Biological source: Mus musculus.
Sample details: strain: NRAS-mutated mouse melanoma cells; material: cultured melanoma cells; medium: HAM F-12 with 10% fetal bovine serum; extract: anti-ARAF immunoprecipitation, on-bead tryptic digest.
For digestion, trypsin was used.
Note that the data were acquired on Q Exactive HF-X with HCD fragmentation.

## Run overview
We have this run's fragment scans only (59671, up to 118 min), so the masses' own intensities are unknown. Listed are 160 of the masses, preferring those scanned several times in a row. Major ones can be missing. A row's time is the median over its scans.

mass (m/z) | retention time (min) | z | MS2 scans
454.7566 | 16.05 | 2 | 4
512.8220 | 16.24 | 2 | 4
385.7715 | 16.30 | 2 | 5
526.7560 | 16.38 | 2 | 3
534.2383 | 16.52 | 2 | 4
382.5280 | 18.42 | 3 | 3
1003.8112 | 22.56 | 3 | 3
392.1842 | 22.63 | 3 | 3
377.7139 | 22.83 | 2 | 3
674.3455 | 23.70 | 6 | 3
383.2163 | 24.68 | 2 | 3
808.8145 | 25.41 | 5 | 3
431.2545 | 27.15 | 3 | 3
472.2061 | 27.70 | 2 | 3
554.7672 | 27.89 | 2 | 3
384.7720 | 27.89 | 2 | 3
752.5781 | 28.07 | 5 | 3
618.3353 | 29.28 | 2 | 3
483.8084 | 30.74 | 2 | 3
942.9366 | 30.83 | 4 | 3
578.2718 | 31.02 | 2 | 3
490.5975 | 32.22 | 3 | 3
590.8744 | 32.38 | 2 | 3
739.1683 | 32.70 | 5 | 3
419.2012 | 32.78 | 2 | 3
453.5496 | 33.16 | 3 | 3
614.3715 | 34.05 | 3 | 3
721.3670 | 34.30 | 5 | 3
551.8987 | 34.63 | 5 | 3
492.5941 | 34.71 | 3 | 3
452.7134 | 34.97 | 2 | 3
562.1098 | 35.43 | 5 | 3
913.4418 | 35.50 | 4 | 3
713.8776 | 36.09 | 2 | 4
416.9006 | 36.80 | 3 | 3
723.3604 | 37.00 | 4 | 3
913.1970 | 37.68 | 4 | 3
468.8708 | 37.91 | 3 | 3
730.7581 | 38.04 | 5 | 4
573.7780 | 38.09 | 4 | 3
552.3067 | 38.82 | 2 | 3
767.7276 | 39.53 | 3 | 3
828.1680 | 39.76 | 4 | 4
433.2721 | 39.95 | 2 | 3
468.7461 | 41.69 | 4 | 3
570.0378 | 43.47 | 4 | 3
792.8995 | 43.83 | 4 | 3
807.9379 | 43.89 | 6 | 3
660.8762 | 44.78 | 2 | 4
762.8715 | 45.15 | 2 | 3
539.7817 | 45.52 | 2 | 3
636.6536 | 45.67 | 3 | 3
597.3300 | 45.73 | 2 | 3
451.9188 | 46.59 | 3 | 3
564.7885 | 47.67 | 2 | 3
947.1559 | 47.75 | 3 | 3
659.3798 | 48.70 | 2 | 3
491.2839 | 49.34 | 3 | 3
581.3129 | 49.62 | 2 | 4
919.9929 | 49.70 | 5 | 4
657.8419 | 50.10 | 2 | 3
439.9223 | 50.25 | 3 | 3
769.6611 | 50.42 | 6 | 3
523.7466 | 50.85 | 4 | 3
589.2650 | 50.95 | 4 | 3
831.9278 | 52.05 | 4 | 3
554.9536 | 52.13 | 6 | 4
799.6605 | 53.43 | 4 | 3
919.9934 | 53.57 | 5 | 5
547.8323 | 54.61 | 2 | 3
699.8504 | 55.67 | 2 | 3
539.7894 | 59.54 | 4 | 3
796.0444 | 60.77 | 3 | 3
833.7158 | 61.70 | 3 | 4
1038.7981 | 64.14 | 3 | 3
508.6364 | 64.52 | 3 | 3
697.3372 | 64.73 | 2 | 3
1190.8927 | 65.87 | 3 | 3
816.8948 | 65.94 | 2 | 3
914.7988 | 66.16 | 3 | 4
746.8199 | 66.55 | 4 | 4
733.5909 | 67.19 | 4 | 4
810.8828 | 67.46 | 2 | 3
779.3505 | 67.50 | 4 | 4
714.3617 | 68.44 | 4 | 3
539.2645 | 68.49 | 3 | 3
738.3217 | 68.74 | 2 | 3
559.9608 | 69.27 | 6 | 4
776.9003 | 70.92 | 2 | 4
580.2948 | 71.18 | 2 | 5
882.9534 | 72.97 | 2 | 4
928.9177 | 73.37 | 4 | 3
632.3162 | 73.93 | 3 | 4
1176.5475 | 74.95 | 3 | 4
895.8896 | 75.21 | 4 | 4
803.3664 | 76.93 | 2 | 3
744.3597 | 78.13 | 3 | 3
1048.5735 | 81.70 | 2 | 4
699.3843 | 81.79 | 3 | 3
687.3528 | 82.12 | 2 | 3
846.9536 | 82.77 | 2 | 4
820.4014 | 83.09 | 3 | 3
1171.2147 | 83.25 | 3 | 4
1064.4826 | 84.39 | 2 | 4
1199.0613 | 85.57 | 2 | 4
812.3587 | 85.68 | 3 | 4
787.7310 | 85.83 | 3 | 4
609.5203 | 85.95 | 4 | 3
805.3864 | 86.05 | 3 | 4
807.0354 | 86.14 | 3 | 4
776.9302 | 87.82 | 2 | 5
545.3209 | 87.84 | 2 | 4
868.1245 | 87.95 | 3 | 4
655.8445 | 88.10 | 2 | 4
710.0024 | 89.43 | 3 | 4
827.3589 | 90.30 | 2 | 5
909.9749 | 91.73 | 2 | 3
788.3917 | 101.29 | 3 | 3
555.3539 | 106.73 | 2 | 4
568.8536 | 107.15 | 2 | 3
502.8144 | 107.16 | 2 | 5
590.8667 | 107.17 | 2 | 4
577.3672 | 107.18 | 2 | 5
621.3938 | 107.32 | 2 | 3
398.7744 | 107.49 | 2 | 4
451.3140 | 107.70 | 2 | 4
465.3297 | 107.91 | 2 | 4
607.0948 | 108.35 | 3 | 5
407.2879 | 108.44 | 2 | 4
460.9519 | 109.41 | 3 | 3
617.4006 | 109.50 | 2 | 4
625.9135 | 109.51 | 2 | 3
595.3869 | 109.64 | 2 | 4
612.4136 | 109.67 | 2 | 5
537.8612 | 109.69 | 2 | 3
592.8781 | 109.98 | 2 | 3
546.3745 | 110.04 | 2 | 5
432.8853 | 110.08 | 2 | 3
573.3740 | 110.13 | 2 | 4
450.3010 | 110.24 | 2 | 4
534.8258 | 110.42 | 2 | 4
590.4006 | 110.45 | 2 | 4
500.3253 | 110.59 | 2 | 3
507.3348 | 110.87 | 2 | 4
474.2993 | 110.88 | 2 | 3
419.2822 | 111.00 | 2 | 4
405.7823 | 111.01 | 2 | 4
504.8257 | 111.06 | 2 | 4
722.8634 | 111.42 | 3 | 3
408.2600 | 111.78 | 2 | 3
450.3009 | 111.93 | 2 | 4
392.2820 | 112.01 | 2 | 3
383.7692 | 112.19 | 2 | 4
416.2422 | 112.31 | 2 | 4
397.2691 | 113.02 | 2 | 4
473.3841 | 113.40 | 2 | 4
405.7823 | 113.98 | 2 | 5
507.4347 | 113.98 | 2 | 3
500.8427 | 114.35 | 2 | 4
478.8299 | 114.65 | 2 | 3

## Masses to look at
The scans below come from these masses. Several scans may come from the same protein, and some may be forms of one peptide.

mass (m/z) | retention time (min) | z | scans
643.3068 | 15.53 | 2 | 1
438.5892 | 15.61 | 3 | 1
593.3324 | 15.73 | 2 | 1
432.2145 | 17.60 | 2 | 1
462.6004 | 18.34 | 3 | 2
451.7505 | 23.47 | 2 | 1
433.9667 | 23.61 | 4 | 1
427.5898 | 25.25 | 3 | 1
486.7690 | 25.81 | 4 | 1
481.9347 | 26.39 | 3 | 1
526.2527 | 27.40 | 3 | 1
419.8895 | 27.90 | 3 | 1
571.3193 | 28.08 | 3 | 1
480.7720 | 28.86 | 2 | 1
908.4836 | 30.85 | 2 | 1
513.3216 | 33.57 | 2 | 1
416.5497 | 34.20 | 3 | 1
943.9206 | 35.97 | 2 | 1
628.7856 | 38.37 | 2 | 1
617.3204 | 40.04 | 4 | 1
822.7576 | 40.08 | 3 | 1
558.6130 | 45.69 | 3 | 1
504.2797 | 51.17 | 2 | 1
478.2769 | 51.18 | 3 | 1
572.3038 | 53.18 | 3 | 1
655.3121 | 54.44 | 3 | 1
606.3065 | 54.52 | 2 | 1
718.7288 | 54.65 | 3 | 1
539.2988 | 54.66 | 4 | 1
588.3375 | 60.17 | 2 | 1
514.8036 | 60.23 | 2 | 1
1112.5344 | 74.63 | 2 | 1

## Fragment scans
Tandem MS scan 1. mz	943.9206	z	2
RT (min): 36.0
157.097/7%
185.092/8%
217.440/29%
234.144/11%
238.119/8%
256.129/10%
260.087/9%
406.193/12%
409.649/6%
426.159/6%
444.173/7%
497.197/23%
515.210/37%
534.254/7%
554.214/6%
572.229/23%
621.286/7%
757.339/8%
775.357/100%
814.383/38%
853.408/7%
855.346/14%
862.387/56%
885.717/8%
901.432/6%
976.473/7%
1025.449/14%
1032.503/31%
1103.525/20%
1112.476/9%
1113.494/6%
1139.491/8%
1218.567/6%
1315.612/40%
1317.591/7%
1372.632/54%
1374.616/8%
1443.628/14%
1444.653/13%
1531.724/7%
Interpreted peaks: y2 (234.144); y4 (406.193); y5 (534.254); y6 (621.286); y8 (775.357); y9 (862.387); y11 (1032.503); y12 (1103.525); y13 (1218.567); y14 (1315.612); y15 (1372.632); y18²⁺ (814.383); b3 (260.087); b5 (444.173); b6 (515.210); b7 (572.229); b10 (855.346); b12 (1025.449); b13 (1112.476); y8-H2O (757.339); b5-H2O (426.159); b6-H2O (497.197); b7-H2O (554.214); internal-PS-CO (157.097); internal-PS (185.092); internal-PSA-H2O (238.119); internal-PSA (256.129)
First choice: SGDPSAGPDAGLSPGSQGDSK - very high, 99%
From: Unconventional myosin-IXb (Myo9b, Q9QY06)

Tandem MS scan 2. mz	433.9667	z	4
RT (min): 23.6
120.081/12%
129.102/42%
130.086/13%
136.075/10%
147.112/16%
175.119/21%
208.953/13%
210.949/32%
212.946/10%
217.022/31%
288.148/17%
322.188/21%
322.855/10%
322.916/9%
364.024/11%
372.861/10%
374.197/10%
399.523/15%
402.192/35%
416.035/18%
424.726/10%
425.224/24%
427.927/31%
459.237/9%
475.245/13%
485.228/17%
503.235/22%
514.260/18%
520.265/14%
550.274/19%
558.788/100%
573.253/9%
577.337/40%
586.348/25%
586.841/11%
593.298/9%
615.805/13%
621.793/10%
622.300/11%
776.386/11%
Interpreted peaks: y1 (175.119); y2 (322.188); y4 (622.300); y6 (776.386); y9²⁺ (558.788); y9³⁺ (372.861); y10²⁺ (615.805); b2 (288.148); b3 (402.192); b4 (503.235); y9-NH3²⁺ (550.274); b4-H2O (485.228); a3 (374.197); a4 (475.245); Imm-F (120.081); Imm-Y (136.075)
First choice: RMNTNPSRGPYHFR - very high, 99%
From: Large ribosomal subunit protein uL13 (Rpl13a, P19253)

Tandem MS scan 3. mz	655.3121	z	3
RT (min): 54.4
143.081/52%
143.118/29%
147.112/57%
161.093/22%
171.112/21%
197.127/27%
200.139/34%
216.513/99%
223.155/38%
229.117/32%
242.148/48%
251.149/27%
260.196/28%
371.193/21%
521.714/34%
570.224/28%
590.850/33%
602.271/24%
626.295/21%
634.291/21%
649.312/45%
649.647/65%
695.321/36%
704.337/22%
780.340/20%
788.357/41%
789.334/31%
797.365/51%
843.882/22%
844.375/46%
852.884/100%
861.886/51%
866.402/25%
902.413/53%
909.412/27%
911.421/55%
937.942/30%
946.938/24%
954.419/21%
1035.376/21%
Interpreted peaks: y1 (147.112); y2 (260.196); y13²⁺ (797.365); y14²⁺ (861.886); y15²⁺ (911.421); y16²⁺ (946.938); b2 (143.081); b3 (242.148); b4 (371.193); b6 (704.337); b9²⁺ (521.714); b15²⁺ (852.884); b16²⁺ (909.412); y12-H2O²⁺ (695.321); y13-H2O²⁺ (788.357); y15-H2O²⁺ (902.413); y16-H2O²⁺ (937.942); b10-H2O²⁺ (570.224); precursor-H2O³⁺ (649.312); precursor-NH3³⁺ (649.647); internal-AV-CO (143.118); internal-AV (171.112); internal-VE (229.117)
First choice: AAVEWFDGKDFQGSKLK with a calcium ion in place of two protons (+37.947 Da); the site is not settled - high, 90%
From: RNA-binding protein EWS (Ewsr1, Q61545)

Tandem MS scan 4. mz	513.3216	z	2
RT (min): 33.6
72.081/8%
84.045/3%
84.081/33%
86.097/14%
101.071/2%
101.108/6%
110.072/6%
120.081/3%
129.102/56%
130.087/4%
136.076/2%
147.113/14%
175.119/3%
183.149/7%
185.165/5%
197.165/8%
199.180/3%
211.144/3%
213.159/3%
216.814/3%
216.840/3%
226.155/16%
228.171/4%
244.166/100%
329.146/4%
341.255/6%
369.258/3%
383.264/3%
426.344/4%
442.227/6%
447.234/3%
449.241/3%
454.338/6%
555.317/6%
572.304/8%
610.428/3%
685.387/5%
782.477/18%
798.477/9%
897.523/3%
Interpreted peaks: y1 (147.113); y2 (244.166); y6 (572.304); y7 (685.387); y8 (798.477); b2 (228.171); b3 (341.255); b4 (454.338); b6 (610.428); b8 (782.477); y1-H2O (129.102); y1-NH3 (130.087); y2-H2O (226.155); b2-NH3 (211.144); a1 (101.108); a4 (426.344); internal-VL-CO (185.165); internal-VL (213.159); internal-GVGD (329.146); internal-VLLG (383.264); Imm-V (72.081); Imm-K-NH3 (84.081); Imm-L/I (86.097)
First choice: KVLLGVGDPK - very high, 99%
From: Nucleolar protein 56 (Nop56, Q9D6Z1)

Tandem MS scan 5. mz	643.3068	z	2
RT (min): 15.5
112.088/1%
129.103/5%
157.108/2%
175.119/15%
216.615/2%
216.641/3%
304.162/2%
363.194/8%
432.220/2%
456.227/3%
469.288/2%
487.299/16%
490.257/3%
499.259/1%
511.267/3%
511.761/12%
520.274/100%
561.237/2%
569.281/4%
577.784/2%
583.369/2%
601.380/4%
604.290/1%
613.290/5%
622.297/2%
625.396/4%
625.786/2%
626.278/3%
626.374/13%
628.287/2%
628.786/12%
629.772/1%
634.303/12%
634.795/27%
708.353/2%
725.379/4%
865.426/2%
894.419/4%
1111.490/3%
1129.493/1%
Interpreted peaks: y1 (175.119); y2 (304.162); y3 (432.220); y5 (725.379); y5²⁺ (363.194); y7²⁺ (456.227); y8²⁺ (520.274); y9²⁺ (577.784); b5 (561.237); b9 (1111.490); y1-H2O (157.108); y5-NH3 (708.353); y7-NH3 (894.419); y8-H2O²⁺ (511.267); y8-NH3²⁺ (511.761); y9-NH3²⁺ (569.281); precursor-H2O²⁺ (634.303); precursor-NH3²⁺ (634.795); Imm-R-NH3 (112.088)
First choice: MDKGEHRQER - very high, 99%
From: RNA-binding protein EWS (Ewsr1, Q61545)

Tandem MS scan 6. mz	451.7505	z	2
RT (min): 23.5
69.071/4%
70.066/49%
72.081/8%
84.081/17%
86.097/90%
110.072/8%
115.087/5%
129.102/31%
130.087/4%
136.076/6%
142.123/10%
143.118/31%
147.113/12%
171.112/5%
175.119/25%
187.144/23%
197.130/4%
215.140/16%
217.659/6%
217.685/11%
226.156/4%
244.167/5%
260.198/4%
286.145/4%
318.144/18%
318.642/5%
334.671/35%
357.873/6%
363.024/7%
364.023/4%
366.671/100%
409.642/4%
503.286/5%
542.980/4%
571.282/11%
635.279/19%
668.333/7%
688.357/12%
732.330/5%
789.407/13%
Interpreted peaks: y1 (147.113); y2 (260.198); y4 (503.286); y6 (688.357); y7 (789.407); b2 (215.140); y1-H2O (129.102); y1-NH3 (130.087); b2-H2O (197.130); a2 (187.144); Imm-K-NH3 (84.081); Imm-L/I (86.097)
First choice: ITNANELK - very high, 99%
From: Unconventional myosin-IXb (Myo9b, Q9QY06)

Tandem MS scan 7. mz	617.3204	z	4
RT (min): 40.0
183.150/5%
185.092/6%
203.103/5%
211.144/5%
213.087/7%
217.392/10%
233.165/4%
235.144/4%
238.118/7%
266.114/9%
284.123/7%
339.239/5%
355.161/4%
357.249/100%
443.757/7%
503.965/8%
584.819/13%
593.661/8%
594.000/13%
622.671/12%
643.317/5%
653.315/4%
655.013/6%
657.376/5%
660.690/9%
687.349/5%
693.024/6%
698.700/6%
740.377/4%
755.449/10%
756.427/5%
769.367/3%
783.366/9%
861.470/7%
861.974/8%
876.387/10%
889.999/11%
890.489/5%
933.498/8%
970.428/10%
Interpreted peaks: y8²⁺ (443.757); y12²⁺ (657.376); y14²⁺ (755.449); y14³⁺ (503.965); y16²⁺ (861.470); y17²⁺ (889.999); y17³⁺ (593.661); y18²⁺ (933.498); y18³⁺ (622.671); y19³⁺ (660.690); y20³⁺ (698.700); y11-NH3²⁺ (584.819); b2-H2O (213.087); b3-H2O (284.123); b4-H2O (355.161); a2 (203.103); y17³⁺+i (594.000); y16²⁺+i (861.974)
First choice: ETAANNSGPDPVKAVETRPSGLQK - high, 90%
From: MAP7 domain-containing protein 1 (Map7d1, A2AJI0)

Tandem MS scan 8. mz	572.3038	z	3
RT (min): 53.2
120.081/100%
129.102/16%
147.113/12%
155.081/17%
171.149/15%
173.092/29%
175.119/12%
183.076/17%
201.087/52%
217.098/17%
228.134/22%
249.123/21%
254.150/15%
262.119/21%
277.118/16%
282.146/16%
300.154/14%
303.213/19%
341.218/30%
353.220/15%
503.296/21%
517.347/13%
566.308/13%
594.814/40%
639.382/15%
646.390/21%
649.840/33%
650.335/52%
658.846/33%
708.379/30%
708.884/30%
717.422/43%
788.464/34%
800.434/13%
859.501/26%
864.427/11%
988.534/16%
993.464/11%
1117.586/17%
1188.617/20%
Interpreted peaks: y1 (147.113); y2 (303.213); y4 (517.347); y5 (646.390); y6 (717.422); y7 (788.464); y8 (859.501); y9 (988.534); y10 (1117.586); y11 (1188.617); y11²⁺ (594.814); y12²⁺ (658.846); y13²⁺ (708.379); b2 (201.087); b3 (300.154); y1-H2O (129.102); y12-H2O²⁺ (649.840); y12-NH3²⁺ (650.335); b2-H2O (183.076); b3-H2O (282.146); a2 (173.092); precursor-H2O³⁺ (566.308); internal-VQ (228.134); y13²⁺+i (708.884)
First choice: EAVVQAEEAAAEITRK - very high, 99%
From: Nucleolar protein 56 (Nop56, Q9D6Z1)

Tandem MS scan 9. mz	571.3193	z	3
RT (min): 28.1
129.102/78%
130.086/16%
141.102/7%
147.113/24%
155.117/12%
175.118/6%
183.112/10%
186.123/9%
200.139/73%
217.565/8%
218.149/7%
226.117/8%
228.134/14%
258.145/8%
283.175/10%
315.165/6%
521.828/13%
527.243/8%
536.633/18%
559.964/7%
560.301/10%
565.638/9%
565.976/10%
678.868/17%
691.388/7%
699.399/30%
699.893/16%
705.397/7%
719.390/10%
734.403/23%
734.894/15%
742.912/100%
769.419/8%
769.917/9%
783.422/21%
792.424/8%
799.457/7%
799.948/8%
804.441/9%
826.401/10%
Interpreted peaks: y1 (147.113); y8²⁺ (521.828); y11²⁺ (699.399); y12²⁺ (742.912); y13²⁺ (799.457); b2 (228.134); b3 (315.165); b7 (826.401); b12²⁺ (719.390); b13²⁺ (783.422); y1-H2O (129.102); y1-NH3 (130.086); y2-NH3 (258.145); y12-NH3²⁺ (734.403); a2 (200.139); precursor-NH3³⁺ (565.638); precursor-NH3³⁺+i (565.976)
First choice: NISPEERRQTLLQK - very high, 99%
From: Gem (Nuclear organelle) associated protein 4 (Gemin4, Q6P6L6)

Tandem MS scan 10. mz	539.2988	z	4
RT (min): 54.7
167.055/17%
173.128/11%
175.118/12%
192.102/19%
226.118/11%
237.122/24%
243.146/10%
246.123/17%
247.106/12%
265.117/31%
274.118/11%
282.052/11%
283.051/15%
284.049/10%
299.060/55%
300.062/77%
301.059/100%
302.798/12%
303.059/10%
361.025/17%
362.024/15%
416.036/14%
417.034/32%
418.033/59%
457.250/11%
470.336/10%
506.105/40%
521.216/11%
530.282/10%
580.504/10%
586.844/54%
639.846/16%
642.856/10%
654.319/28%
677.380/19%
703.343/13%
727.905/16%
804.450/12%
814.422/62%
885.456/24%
Interpreted peaks: y4 (470.336); y11²⁺ (586.844); b6 (654.319)
First choice: KYSFGALSQPGPHSVQPLLK - low, 60%
From: Transcription initiation factor TFIID subunit 1 (Taf1, Q80UV9), if the peptide is right

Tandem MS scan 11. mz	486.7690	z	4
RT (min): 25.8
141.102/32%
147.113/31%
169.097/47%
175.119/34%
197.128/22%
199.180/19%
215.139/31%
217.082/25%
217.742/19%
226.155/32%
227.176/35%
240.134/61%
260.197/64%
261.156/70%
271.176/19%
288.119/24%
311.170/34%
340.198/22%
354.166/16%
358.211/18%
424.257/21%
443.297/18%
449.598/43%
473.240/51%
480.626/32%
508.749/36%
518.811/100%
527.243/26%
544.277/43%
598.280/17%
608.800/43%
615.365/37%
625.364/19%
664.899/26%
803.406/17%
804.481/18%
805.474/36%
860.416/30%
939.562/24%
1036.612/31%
Interpreted peaks: y1 (147.113); y4 (443.297); y9 (939.562); y10 (1036.612); y10²⁺ (518.811); y13²⁺ (625.364); y14³⁺ (449.598); b2 (217.082); b3 (288.119); b6 (527.243); b7 (598.280); internal-AAP (240.134); internal-AAPA (311.170)
First choice: SEAAPAAPAAAPPAEKAPAKK - high, 90%
From: Histone H1.2 (H1-2, P15864)

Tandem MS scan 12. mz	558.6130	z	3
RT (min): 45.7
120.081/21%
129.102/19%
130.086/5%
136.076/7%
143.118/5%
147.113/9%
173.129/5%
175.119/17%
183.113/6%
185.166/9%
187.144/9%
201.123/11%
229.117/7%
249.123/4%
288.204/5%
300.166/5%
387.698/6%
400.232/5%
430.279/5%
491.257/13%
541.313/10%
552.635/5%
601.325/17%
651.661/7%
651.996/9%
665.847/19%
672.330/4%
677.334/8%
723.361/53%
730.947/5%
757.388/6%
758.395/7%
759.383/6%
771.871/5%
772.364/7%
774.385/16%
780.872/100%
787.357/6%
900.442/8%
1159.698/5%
Interpreted peaks: y1 (175.119); y4 (491.257); y5 (677.334); y6 (774.385); y6²⁺ (387.698); y10²⁺ (601.325); y11²⁺ (665.847); y12²⁺ (723.361); y13²⁺ (780.872); b2 (229.117); b8 (900.442); y13-H2O²⁺ (771.871); y13-NH3²⁺ (772.364); a2 (201.123)
First choice: IDDEVRTAPWNTTR - very high, 99%
From: Transcription initiation factor TFIID subunit 1 (Taf1, Q80UV9)

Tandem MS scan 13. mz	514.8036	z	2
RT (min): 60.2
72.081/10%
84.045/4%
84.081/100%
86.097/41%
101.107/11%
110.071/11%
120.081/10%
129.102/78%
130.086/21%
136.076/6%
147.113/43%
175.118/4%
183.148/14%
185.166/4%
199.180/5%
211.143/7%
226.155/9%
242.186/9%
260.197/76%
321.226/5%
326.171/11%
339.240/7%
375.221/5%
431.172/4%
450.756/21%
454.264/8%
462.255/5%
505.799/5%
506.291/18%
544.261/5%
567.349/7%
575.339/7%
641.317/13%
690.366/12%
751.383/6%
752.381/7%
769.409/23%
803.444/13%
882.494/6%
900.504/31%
Interpreted peaks: y1 (147.113); y2 (260.197); y3 (375.221); y4 (462.255); y5 (575.339); y6 (690.366); y7 (803.444); y8 (900.504); y8²⁺ (450.756); b2 (226.155); b3 (339.240); b4 (454.264); b5 (567.349); b7 (769.409); b8 (882.494); y1-H2O (129.102); y1-NH3 (130.086); y2-H2O (242.186); b3-H2O (321.226); b7-NH3 (752.381); a1 (101.107); precursor-H2O²⁺ (505.799); precursor-NH3²⁺ (506.291); internal-PI-CO (183.148); internal-PI (211.143); internal-PID (326.171); internal-PIDLSD (641.317); Imm-K-NH3 (84.081); Imm-L/I (86.097)
First choice: KPIDLSDLK - very high, 99%
From: Mapk-regulated corepressor-interacting protein 1 (Mcrip1, Q3UGS4)

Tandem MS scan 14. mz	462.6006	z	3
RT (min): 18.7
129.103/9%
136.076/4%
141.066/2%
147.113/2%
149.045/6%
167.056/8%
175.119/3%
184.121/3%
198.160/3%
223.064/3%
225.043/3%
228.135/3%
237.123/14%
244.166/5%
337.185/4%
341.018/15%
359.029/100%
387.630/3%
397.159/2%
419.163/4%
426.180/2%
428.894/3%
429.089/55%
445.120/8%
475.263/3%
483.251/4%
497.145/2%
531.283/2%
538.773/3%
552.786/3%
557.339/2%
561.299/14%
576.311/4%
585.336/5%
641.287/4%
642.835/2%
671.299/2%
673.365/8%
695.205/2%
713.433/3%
Interpreted peaks: y1 (175.119); y4 (475.263); y5 (576.311); y6 (673.365); y6²⁺ (337.185); b5 (585.336); b6 (713.433); a5 (557.339)
First choice: RIVSEKPTTQAR - high, 90%
From: Coiled-coil domain-containing protein 9B (Ccdc9b, A3KGF9)

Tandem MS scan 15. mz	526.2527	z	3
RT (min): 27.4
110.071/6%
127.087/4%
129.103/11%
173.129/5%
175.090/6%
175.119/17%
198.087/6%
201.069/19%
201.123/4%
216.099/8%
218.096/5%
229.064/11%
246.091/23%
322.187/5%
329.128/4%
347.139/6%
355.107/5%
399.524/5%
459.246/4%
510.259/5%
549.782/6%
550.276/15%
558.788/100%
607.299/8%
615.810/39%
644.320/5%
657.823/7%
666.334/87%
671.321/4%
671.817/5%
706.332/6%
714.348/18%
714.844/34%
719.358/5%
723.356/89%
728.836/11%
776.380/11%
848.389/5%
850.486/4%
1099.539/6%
Relative to scan 2, the neutral mass is about 156.10 Da lighter. Recurring here: scan 2's y1, y2, y6, y9²⁺ and y10²⁺. Moved by the same mass: that scan's b3 to 246.091 (b2 here), b4 to 347.139 (b3 here).
Interpreted peaks: y1 (175.119); y2 (322.187); y3 (459.246); y5 (719.358); y6 (776.380); y8²⁺ (510.259); y9²⁺ (558.788); y10²⁺ (615.810); y11²⁺ (666.334); y12²⁺ (723.356); b2 (246.091); b3 (347.139); y9-NH3 (1099.539); y9-H2O²⁺ (549.782); y9-NH3²⁺ (550.276); y10-NH3²⁺ (607.299); y11-NH3²⁺ (657.823); y12-H2O²⁺ (714.348); y12-NH3²⁺ (714.844); b2-NH3 (229.064); b3-H2O (329.128); a2 (218.096); internal-NT-H2O (198.087); internal-NT (216.099); Imm-H (110.071)
First choice: MNTNPSRGPYHFR - very high, 99%
From: Large ribosomal subunit protein uL13 (Rpl13a, P19253)

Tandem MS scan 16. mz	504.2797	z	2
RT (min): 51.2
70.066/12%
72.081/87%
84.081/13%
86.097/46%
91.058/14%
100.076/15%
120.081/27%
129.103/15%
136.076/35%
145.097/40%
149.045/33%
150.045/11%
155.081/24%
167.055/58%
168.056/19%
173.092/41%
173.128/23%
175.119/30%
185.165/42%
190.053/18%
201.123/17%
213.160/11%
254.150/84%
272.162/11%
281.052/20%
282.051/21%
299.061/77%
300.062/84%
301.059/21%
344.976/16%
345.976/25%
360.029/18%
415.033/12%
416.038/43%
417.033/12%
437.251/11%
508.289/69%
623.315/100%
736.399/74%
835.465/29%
Interpreted peaks: y1 (175.119); y3 (437.251); y4 (508.289); y5 (623.315); y6 (736.399); y7 (835.465); b2 (173.092); b3 (272.162); b2-H2O (155.081); b3-H2O (254.150); a2 (145.097); internal-TV-CO (173.128); internal-VI-CO (185.165); internal-TV (201.123); internal-VI (213.160); Imm-V (72.081); Imm-L/I (86.097); Imm-Y (136.076)
First choice: ATVIDAYVR - very high, 99%
From: Transcription initiation factor TFIID subunit 1 (Taf1, Q80UV9)

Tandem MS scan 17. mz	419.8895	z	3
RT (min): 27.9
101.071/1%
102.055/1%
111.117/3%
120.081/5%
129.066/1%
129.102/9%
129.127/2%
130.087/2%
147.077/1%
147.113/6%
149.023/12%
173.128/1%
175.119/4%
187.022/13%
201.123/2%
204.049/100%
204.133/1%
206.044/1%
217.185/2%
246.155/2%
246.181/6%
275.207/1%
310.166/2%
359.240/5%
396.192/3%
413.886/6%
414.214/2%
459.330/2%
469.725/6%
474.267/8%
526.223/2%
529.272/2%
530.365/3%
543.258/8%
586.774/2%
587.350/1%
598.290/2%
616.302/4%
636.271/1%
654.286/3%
Interpreted peaks: y1 (175.119); y2 (246.155); y3 (359.240); y4 (474.267); y5 (587.350); b3 (414.214); b4 (543.258); b3-H2O (396.192); b4-NH3 (526.223); b5-NH3 (654.286); a1 (101.071); precursor-H2O³⁺ (413.886); Imm-E (102.055)
First choice: QEREQIDLAR - very high, 99%
From: Coiled-coil domain-containing protein 9B (Ccdc9b, A3KGF9)
Probably co-isolated: ERSGVSLAALKK (3+), giving y1 (147.113); y2 (275.207); y4 (459.330); b5 (529.272); y5 (530.365); b6 (616.302)

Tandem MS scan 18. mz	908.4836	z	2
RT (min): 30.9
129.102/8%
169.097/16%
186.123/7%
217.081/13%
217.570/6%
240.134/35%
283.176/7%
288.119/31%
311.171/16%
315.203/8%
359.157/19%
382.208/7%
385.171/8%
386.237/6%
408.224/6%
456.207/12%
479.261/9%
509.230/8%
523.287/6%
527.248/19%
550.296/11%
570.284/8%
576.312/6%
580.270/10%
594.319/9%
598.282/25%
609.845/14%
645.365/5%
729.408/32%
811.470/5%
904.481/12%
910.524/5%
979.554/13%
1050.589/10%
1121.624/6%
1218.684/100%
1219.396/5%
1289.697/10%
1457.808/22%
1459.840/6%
Against scan 11, this peptide measures about 128.09 Da lighter. Shared peaks include scan 11's b2, b3, b6 and b7. Shifted by that mass: that scan's y4 to 315.203 (y3 here), y9 to 811.470 (y8 here).
Interpreted peaks: y3 (315.203); y4 (386.237); y8 (811.470); y10 (979.554); y11 (1050.589); y12 (1121.624); y13 (1218.684); y13²⁺ (609.845); y14²⁺ (645.365); y16 (1457.808); y16²⁺ (729.408); b2 (217.081); b3 (288.119); b4 (359.157); b5 (456.207); b6 (527.248); b7 (598.282); y1-H2O (129.102); b6-H2O (509.230); b7-H2O (580.270); a7 (570.284); internal-AP (169.097); internal-AAP (240.134); internal-AAPA (311.171); internal-PAAPA (408.224); internal-PAAPAA (479.261); internal-PPAEK (523.287); internal-PPAEKA (594.319)
First choice: SEAAPAAPAAAPPAEKAPAK - very high, 99%
From: Histone H1.2 (H1-2, P15864)

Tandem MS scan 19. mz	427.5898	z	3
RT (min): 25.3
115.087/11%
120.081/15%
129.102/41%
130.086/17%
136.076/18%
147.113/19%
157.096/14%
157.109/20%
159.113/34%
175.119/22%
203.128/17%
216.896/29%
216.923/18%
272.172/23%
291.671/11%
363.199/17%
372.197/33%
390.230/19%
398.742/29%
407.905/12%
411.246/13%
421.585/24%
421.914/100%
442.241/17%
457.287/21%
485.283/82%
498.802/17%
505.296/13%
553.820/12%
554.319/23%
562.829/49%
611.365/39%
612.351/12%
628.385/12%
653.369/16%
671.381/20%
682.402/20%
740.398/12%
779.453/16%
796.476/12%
Interpreted peaks: y1 (175.119); y2 (272.172); y5 (628.385); y7 (796.476); y7²⁺ (398.742); y9²⁺ (498.802); y10²⁺ (562.829); b3 (372.197); b4 (485.283); b5²⁺ (291.671); b6 (653.369); b7 (740.398); b9²⁺ (505.296); b10²⁺ (553.820); y1-H2O (157.109); y3-NH3 (411.246); y5-NH3 (611.365); y6-NH3 (682.402); y7-NH3 (779.453); y7-NH3²⁺ (390.230); y10-NH3²⁺ (554.319); a4 (457.287); precursor-H2O³⁺ (421.585); precursor-NH3³⁺ (421.914)
First choice: RQSLPASIRPR - very high, 99%
From: MAP7 domain-containing protein 1 (Map7d1, A2AJI0)

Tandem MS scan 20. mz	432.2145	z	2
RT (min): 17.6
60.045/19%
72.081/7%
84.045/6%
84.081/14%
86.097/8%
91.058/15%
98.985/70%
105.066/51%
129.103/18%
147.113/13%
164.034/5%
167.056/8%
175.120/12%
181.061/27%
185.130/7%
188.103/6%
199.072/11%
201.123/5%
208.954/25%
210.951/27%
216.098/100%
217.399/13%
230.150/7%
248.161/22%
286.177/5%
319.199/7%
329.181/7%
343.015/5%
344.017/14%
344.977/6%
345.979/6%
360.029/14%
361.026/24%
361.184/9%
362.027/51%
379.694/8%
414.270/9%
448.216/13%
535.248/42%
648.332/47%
Interpreted peaks: y1 (175.120); y3 (361.184); y4 (448.216); y5 (535.248); y6 (648.332); b2 (216.098); b3 (329.181); y7-H2O²⁺ (379.694); b2-NH3 (199.072); a1 (60.045); a2 (188.103); Imm-E-H2O (84.045); Imm-L/I (86.097)
First choice: SQLSSGER - very high, 99%
From: Mapk-regulated corepressor-interacting protein 1 (Mcrip1, Q3UGS4)

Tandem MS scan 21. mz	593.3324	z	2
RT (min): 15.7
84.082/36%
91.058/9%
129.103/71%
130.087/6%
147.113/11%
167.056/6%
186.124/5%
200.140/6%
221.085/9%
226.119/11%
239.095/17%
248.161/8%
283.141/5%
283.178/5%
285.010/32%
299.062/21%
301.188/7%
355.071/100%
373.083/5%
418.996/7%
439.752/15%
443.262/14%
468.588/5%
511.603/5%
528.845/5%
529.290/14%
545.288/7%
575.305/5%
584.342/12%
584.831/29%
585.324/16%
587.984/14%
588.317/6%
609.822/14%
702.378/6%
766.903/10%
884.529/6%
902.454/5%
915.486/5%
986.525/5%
Interpreted peaks: y1 (147.113); y4 (443.262); y9 (915.486); y10 (986.525); y11²⁺ (529.290); b2 (200.140); y1-H2O (129.103); y1-NH3 (130.087); Imm-K-NH3 (84.082)
First choice: KAASGEAKPQAK - high, 90%
From: Histone H1.2 (H1-2, P15864)

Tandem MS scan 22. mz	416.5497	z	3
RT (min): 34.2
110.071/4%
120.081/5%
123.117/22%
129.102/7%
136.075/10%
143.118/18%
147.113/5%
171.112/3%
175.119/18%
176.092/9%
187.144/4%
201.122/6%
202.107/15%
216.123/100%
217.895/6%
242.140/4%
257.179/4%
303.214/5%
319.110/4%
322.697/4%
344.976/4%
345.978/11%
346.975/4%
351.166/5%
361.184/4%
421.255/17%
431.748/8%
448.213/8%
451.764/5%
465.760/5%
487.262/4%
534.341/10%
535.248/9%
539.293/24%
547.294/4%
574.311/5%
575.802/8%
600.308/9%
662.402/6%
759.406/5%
Against scan 20, the neutral mass is about 384.21 Da heavier. Shared peaks include scan 20's y1, y3, y4 and y5. Shifted by that mass: that scan's b2 to 600.308 (b5 here).
Interpreted peaks: y1 (175.119); y3 (361.184); y4 (448.213); y5 (535.248); b5 (600.308); a2 (201.122)
First choice: DLRSQLSSGER - high, 90%
From: Mapk-regulated corepressor-interacting protein 1 (Mcrip1, Q3UGS4)

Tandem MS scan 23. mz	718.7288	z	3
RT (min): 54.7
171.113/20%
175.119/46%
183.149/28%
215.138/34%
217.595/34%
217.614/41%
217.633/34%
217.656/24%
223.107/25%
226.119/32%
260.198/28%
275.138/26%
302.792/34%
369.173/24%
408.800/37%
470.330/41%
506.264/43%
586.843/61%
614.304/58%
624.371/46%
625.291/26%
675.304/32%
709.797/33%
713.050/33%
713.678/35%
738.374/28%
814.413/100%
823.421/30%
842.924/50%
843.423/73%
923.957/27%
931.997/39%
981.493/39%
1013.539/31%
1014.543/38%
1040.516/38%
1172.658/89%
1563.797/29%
Interpreted peaks: y2 (260.198); y4 (470.330); y11 (1172.658); y11²⁺ (586.843); y18²⁺ (931.997); y19²⁺ (1013.539); b16²⁺ (842.924); b2-NH3 (275.138); precursor-NH3³⁺ (713.050); b16²⁺+i (843.423)
First choice: KYSFGALSQPGPHSVQPLLK - high, 90%
From: Transcription initiation factor TFIID subunit 1 (Taf1, Q80UV9)

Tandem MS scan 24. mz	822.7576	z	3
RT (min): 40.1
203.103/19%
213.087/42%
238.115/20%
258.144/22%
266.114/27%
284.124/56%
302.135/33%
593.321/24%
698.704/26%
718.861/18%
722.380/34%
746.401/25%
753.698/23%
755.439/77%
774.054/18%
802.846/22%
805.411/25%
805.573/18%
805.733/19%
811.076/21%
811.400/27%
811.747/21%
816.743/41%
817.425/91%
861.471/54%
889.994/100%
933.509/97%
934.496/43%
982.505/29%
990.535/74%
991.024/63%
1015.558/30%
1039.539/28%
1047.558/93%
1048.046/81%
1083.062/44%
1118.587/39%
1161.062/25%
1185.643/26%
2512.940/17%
The same neutral mass as scan 7, in a different charge state and at about the same time. Recurring here: that scan's y14²⁺, y16²⁺, y17²⁺ and y18²⁺.
Interpreted peaks: y9 (1015.558); y11 (1185.643); y14²⁺ (755.439); y16²⁺ (861.471); y17²⁺ (889.994); y18²⁺ (933.509); y19²⁺ (990.535); y20²⁺ (1047.558); y21²⁺ (1083.062); y21³⁺ (722.380); y22²⁺ (1118.587); b3 (302.135); y2-NH3 (258.144); b2-H2O (213.087); b3-H2O (284.124); a2 (203.103); precursor-H2O³⁺ (816.743)
First choice: ETAANNSGPDPVKAVETRPSGLQK - high, 90%
From: MAP7 domain-containing protein 1 (Map7d1, A2AJI0)

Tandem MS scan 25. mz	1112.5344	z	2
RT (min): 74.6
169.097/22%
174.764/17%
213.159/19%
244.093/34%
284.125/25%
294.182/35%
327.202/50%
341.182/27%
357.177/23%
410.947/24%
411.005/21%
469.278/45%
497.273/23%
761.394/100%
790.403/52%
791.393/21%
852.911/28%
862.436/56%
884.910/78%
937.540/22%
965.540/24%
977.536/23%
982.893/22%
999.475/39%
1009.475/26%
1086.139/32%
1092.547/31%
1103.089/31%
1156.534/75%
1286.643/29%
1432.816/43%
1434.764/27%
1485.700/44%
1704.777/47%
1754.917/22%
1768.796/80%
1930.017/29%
Interpreted peaks: y6 (761.394); y7 (862.436); y8 (1009.475); y9 (1156.534); y12 (1485.700); y15 (1768.796); y15²⁺ (884.910); b2 (213.159); b3 (327.202); y9-CH4SO (1092.547); y15-CH4SO²⁺ (852.911); internal-EPG (284.125); internal-INE (357.177)
First choice: VINEPGETEVFM(+15.99)TPQDFVR - high, 90%
From: Calcium uptake protein 1, mitochondrial (Micu1, Q8VCX5)

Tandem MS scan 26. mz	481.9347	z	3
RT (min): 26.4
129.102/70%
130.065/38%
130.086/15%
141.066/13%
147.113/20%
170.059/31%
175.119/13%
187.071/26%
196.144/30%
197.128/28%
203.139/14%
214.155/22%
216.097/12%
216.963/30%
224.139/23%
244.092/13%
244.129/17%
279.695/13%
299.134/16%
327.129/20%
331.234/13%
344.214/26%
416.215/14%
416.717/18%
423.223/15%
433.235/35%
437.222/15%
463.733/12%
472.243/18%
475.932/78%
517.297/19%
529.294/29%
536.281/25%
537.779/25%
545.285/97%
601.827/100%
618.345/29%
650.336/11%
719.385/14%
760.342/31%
Interpreted peaks: y1 (147.113); y4²⁺ (279.695); y5²⁺ (344.214); y9²⁺ (545.285); y10²⁺ (601.827); y1-H2O (129.102); y1-NH3 (130.086); y9-H2O²⁺ (536.281); b2-H2O (224.139); a2 (214.155); precursor-H2O³⁺ (475.932); internal-AD (187.071)
First choice: QLIESADEVRRK - high, 90%
From: Transcription initiation factor TFIID subunit 1 (Taf1, Q80UV9)

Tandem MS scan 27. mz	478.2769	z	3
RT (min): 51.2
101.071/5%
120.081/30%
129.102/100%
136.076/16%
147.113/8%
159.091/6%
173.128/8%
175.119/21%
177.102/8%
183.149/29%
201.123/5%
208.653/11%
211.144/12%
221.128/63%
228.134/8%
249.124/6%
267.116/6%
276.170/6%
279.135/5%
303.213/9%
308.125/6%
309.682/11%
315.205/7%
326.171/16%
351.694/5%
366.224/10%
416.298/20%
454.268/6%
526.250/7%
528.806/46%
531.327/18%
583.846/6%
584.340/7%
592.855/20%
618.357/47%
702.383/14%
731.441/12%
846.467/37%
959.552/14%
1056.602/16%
Interpreted peaks: y1 (175.119); y2 (303.213); y3 (416.298); y3²⁺ (208.653); y4 (531.327); y5 (618.357); y5²⁺ (309.682); y6 (731.441); y6²⁺ (366.224); y7 (846.467); y8 (959.552); y9 (1056.602); y9²⁺ (528.806); y10²⁺ (592.855); b2 (249.124); b6 (702.383); b6²⁺ (351.694); y10-H2O²⁺ (583.846); y10-NH3²⁺ (584.340); a2 (221.128); internal-LS-CO (173.128); internal-PI-CO (183.149); internal-LS (201.123); internal-PI (211.144); internal-FK (276.170); internal-PID (326.171); internal-KPID (454.268); Imm-F (120.081)
First choice: TFKPIDLSDLKR - very high, 99%
From: Mapk-regulated corepressor-interacting protein 1 (Mcrip1, Q3UGS4)

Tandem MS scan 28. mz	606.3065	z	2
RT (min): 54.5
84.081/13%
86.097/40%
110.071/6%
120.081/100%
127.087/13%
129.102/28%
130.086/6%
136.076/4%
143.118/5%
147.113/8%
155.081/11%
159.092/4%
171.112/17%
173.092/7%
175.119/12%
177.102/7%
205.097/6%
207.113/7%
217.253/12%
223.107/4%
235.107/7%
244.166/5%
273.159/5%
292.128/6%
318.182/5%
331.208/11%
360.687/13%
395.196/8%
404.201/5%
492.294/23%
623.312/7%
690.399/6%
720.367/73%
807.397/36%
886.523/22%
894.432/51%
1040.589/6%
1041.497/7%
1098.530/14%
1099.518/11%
Interpreted peaks: y1 (175.119); y3 (331.208); y5 (623.312); y6 (720.367); y6²⁺ (360.687); y7 (807.397); y7²⁺ (404.201); y8 (894.432); y9 (1041.497); y10 (1098.530); b2 (171.112); b3 (318.182); y7-H2O²⁺ (395.196); a2 (143.118); internal-GF-CO (177.102); internal-GF (205.097); internal-FS-CO (207.113); internal-FS (235.107); internal-GFS (292.128); Imm-L/I (86.097); Imm-F (120.081); Imm-Y (136.076)
First choice: LGFSSPYEGVR - very high, 99%
From: Unconventional myosin-IXb (Myo9b, Q9QY06)

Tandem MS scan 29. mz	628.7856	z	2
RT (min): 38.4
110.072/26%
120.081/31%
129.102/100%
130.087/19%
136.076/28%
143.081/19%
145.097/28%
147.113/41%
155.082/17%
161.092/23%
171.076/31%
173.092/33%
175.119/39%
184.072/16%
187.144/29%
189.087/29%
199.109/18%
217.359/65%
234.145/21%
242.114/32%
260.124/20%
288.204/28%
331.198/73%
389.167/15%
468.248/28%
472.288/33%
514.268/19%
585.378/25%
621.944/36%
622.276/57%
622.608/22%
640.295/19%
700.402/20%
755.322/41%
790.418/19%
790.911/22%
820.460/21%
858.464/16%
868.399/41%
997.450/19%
Interpreted peaks: y1 (147.113); y2 (234.145); y4 (468.248); y6 (640.295); y7 (755.322); y8 (868.399); y9 (997.450); b2 (189.087); b3 (260.124); b4 (389.167); y1-H2O (129.102); y1-NH3 (130.087); b2-H2O (171.076); b3-H2O (242.114); a2 (161.092); Imm-F (120.081)
First choice: TSAEIDGDFSSK - very high, 99%
From: Unconventional myosin-IXb (Myo9b, Q9QY06)

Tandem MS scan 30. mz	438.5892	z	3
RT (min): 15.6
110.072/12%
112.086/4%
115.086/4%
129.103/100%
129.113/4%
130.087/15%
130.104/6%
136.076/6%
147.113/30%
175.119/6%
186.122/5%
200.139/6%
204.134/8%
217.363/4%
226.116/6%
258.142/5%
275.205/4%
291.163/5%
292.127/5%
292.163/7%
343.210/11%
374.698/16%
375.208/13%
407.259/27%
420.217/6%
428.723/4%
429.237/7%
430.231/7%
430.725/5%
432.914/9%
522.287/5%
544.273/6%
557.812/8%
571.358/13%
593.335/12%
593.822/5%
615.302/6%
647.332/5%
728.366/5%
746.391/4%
Relative to scan 21, this peptide measures about 128.10 Da heavier. Shared peaks include scan 21's b2 and y1. Shifted by that mass, divided by the ion's charge: that scan's y4 to 571.358 (y5 here), y11²⁺ to 593.335 (y12²⁺ here).
Interpreted peaks: y1 (147.113); y2 (275.205); y5 (571.358); y10²⁺ (522.287); y11²⁺ (557.812); y12²⁺ (593.335); b2 (200.139); b6 (544.273); b7 (615.302); y1-H2O (129.103); y1-NH3 (130.087); precursor-NH3³⁺ (432.914); y1-H2O+i (130.104)
First choice: KAASGEAKPQAKK - very high, 99%
From: Histone H1.2 (H1-2, P15864)

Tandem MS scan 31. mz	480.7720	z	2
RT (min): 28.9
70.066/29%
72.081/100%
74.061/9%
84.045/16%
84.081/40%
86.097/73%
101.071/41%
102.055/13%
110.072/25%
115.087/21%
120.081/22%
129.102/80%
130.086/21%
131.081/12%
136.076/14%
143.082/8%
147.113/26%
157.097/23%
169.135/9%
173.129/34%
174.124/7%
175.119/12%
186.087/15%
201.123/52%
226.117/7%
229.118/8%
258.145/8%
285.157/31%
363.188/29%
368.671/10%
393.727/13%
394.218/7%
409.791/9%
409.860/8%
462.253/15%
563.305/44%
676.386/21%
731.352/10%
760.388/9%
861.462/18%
Interpreted peaks: y1 (147.113); y3 (363.188); y4 (462.253); y5 (563.305); y6 (676.386); y8 (861.462); b2 (157.097); b3 (285.157); y1-NH3 (130.086); y2-H2O (258.145); y7-H2O²⁺ (393.727); y7-NH3²⁺ (394.218); a2 (129.102); internal-TV-CO (173.129); internal-GQ (186.087); internal-TV (201.123); Imm-V (72.081); Imm-T (74.061); Imm-E-H2O (84.045); Imm-K-NH3 (84.081); Imm-L/I (86.097); Imm-Q (101.071); Imm-E (102.055)
First choice: VGQITVSEK - very high, 99%
From: Unconventional myosin-IXb (Myo9b, Q9QY06)

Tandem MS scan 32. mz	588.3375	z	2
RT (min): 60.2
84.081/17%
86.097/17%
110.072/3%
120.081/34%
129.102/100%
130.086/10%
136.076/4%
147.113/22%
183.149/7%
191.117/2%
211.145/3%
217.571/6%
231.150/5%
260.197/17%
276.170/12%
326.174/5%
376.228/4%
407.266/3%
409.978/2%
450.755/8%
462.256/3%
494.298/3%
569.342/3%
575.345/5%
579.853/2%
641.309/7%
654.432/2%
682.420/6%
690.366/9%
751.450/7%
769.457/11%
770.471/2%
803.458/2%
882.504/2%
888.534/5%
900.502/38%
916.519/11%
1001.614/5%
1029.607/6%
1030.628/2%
Against scan 13, this peptide measures about 147.07 Da heavier. Shared peaks include scan 13's y1, y2, y4, y5, y6, y7, y8 and y8²⁺.
Interpreted peaks: y1 (147.113); y2 (260.197); y4 (462.256); y5 (575.345); y6 (690.366); y7 (803.458); y8 (900.502); y8²⁺ (450.755); b2 (276.170); y1-H2O (129.102); y1-NH3 (130.086); internal-PI-CO (183.149); internal-PI (211.145); internal-PID (326.174); internal-PIDLSD (641.309); Imm-K-NH3 (84.081); Imm-L/I (86.097); Imm-F (120.081)
First choice: FKPIDLSDLK - very high, 99%
From: Mapk-regulated corepressor-interacting protein 1 (Mcrip1, Q3UGS4)

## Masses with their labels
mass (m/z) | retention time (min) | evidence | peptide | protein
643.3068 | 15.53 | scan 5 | MDKGEHRQER | Ewsr1
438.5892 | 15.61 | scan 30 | KAASGEAKPQAKK | H1-2
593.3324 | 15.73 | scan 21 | KAASGEAKPQAK | H1-2
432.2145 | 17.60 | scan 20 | SQLSSGER | Mcrip1
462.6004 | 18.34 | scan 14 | RIVSEKPTTQAR | Ccdc9b
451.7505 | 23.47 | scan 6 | ITNANELK | Myo9b
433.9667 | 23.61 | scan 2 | RMNTNPSRGPYHFR | Rpl13a
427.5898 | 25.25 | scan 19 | RQSLPASIRPR | Map7d1
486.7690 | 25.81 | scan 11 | SEAAPAAPAAAPPAEKAPAKK | H1-2
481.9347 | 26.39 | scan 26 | QLIESADEVRRK | Taf1
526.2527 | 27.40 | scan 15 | MNTNPSRGPYHFR | Rpl13a
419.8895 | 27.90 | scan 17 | QEREQIDLAR | Ccdc9b
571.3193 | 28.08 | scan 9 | NISPEERRQTLLQK | Gemin4
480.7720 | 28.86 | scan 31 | VGQITVSEK | Myo9b
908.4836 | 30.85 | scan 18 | SEAAPAAPAAAPPAEKAPAK | H1-2
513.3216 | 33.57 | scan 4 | KVLLGVGDPK | Nop56
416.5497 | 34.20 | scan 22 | DLRSQLSSGER | Mcrip1
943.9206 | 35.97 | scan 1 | SGDPSAGPDAGLSPGSQGDSK | Myo9b
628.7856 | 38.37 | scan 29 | TSAEIDGDFSSK | Myo9b
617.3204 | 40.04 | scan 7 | ETAANNSGPDPVKAVETRPSGLQK | Map7d1
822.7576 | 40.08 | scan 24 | ETAANNSGPDPVKAVETRPSGLQK | Map7d1
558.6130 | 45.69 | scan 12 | IDDEVRTAPWNTTR | Taf1
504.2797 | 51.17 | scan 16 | ATVIDAYVR | Taf1
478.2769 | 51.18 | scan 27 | TFKPIDLSDLKR | Mcrip1
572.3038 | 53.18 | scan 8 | EAVVQAEEAAAEITRK | Nop56
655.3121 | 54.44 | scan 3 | AAVEWFDGKDFQGSKLK, carrying a calcium ion in place of two protons (+37.947 Da) at an undetermined site | Ewsr1
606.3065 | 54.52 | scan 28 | LGFSSPYEGVR | Myo9b
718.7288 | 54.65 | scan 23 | KYSFGALSQPGPHSVQPLLK | Taf1
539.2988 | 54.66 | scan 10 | KYSFGALSQPGPHSVQPLLK (uncertain) | Taf1, if the peptide is right
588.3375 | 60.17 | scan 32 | FKPIDLSDLK | Mcrip1
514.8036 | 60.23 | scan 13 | KPIDLSDLK | Mcrip1
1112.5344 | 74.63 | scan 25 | VINEPGETEVFM(+15.99)TPQDFVR | Micu1

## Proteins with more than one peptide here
- Scans 1, 6, 28, 29 and 31: 5 peptides of Unconventional myosin-IXb (Myo9b, Q9QY06). These scans cover residues 1339-1350, 1359-1379, 1447-1455, 1464-1471 and 1880-1890 of its 2114 residues.
- Scans 2 and 15: 2 peptides of Large ribosomal subunit protein uL13 (Rpl13a, P19253). These scans cover residues 61-74 of its 203 residues.
- Scans 3 and 5: 2 peptides of RNA-binding protein EWS (Ewsr1, Q61545). These scans cover residues 424-440 and 641-650 of its 655 residues.
- Scans 4 and 8: 2 peptides of Nucleolar protein 56 (Nop56, Q9D6Z1). These scans cover residues 90-99 and 423-438 of its 580 residues.
- Scans 7, 19 and 24: 2 peptides of MAP7 domain-containing protein 1 (Map7d1, A2AJI0). These scans cover residues 442-452 and 740-763 of its 846 residues.
- Scans 11, 18, 21 and 30: 4 peptides of Histone H1.2 (H1-2, P15864). These scans cover residues 2-22 and 110-122 of its 212 residues.
- Scans 12, 16, 23 and 26: 4 peptides of Transcription initiation factor TFIID subunit 1 (Taf1, Q80UV9). These scans cover residues 643-662, 944-957, 1209-1217 and 1349-1360 of its 1891 residues. Scan 10 may belong here too.
- Scans 13, 20, 22, 27 and 32: 5 peptides of Mapk-regulated corepressor-interacting protein 1 (Mcrip1, Q3UGS4). These scans cover residues 50-60 and 77-88 of its 97 residues.
- Scans 14 and 17: 2 peptides of Coiled-coil domain-containing protein 9B (Ccdc9b, A3KGF9). These scans cover residues 178-189 and 253-262 of its 545 residues.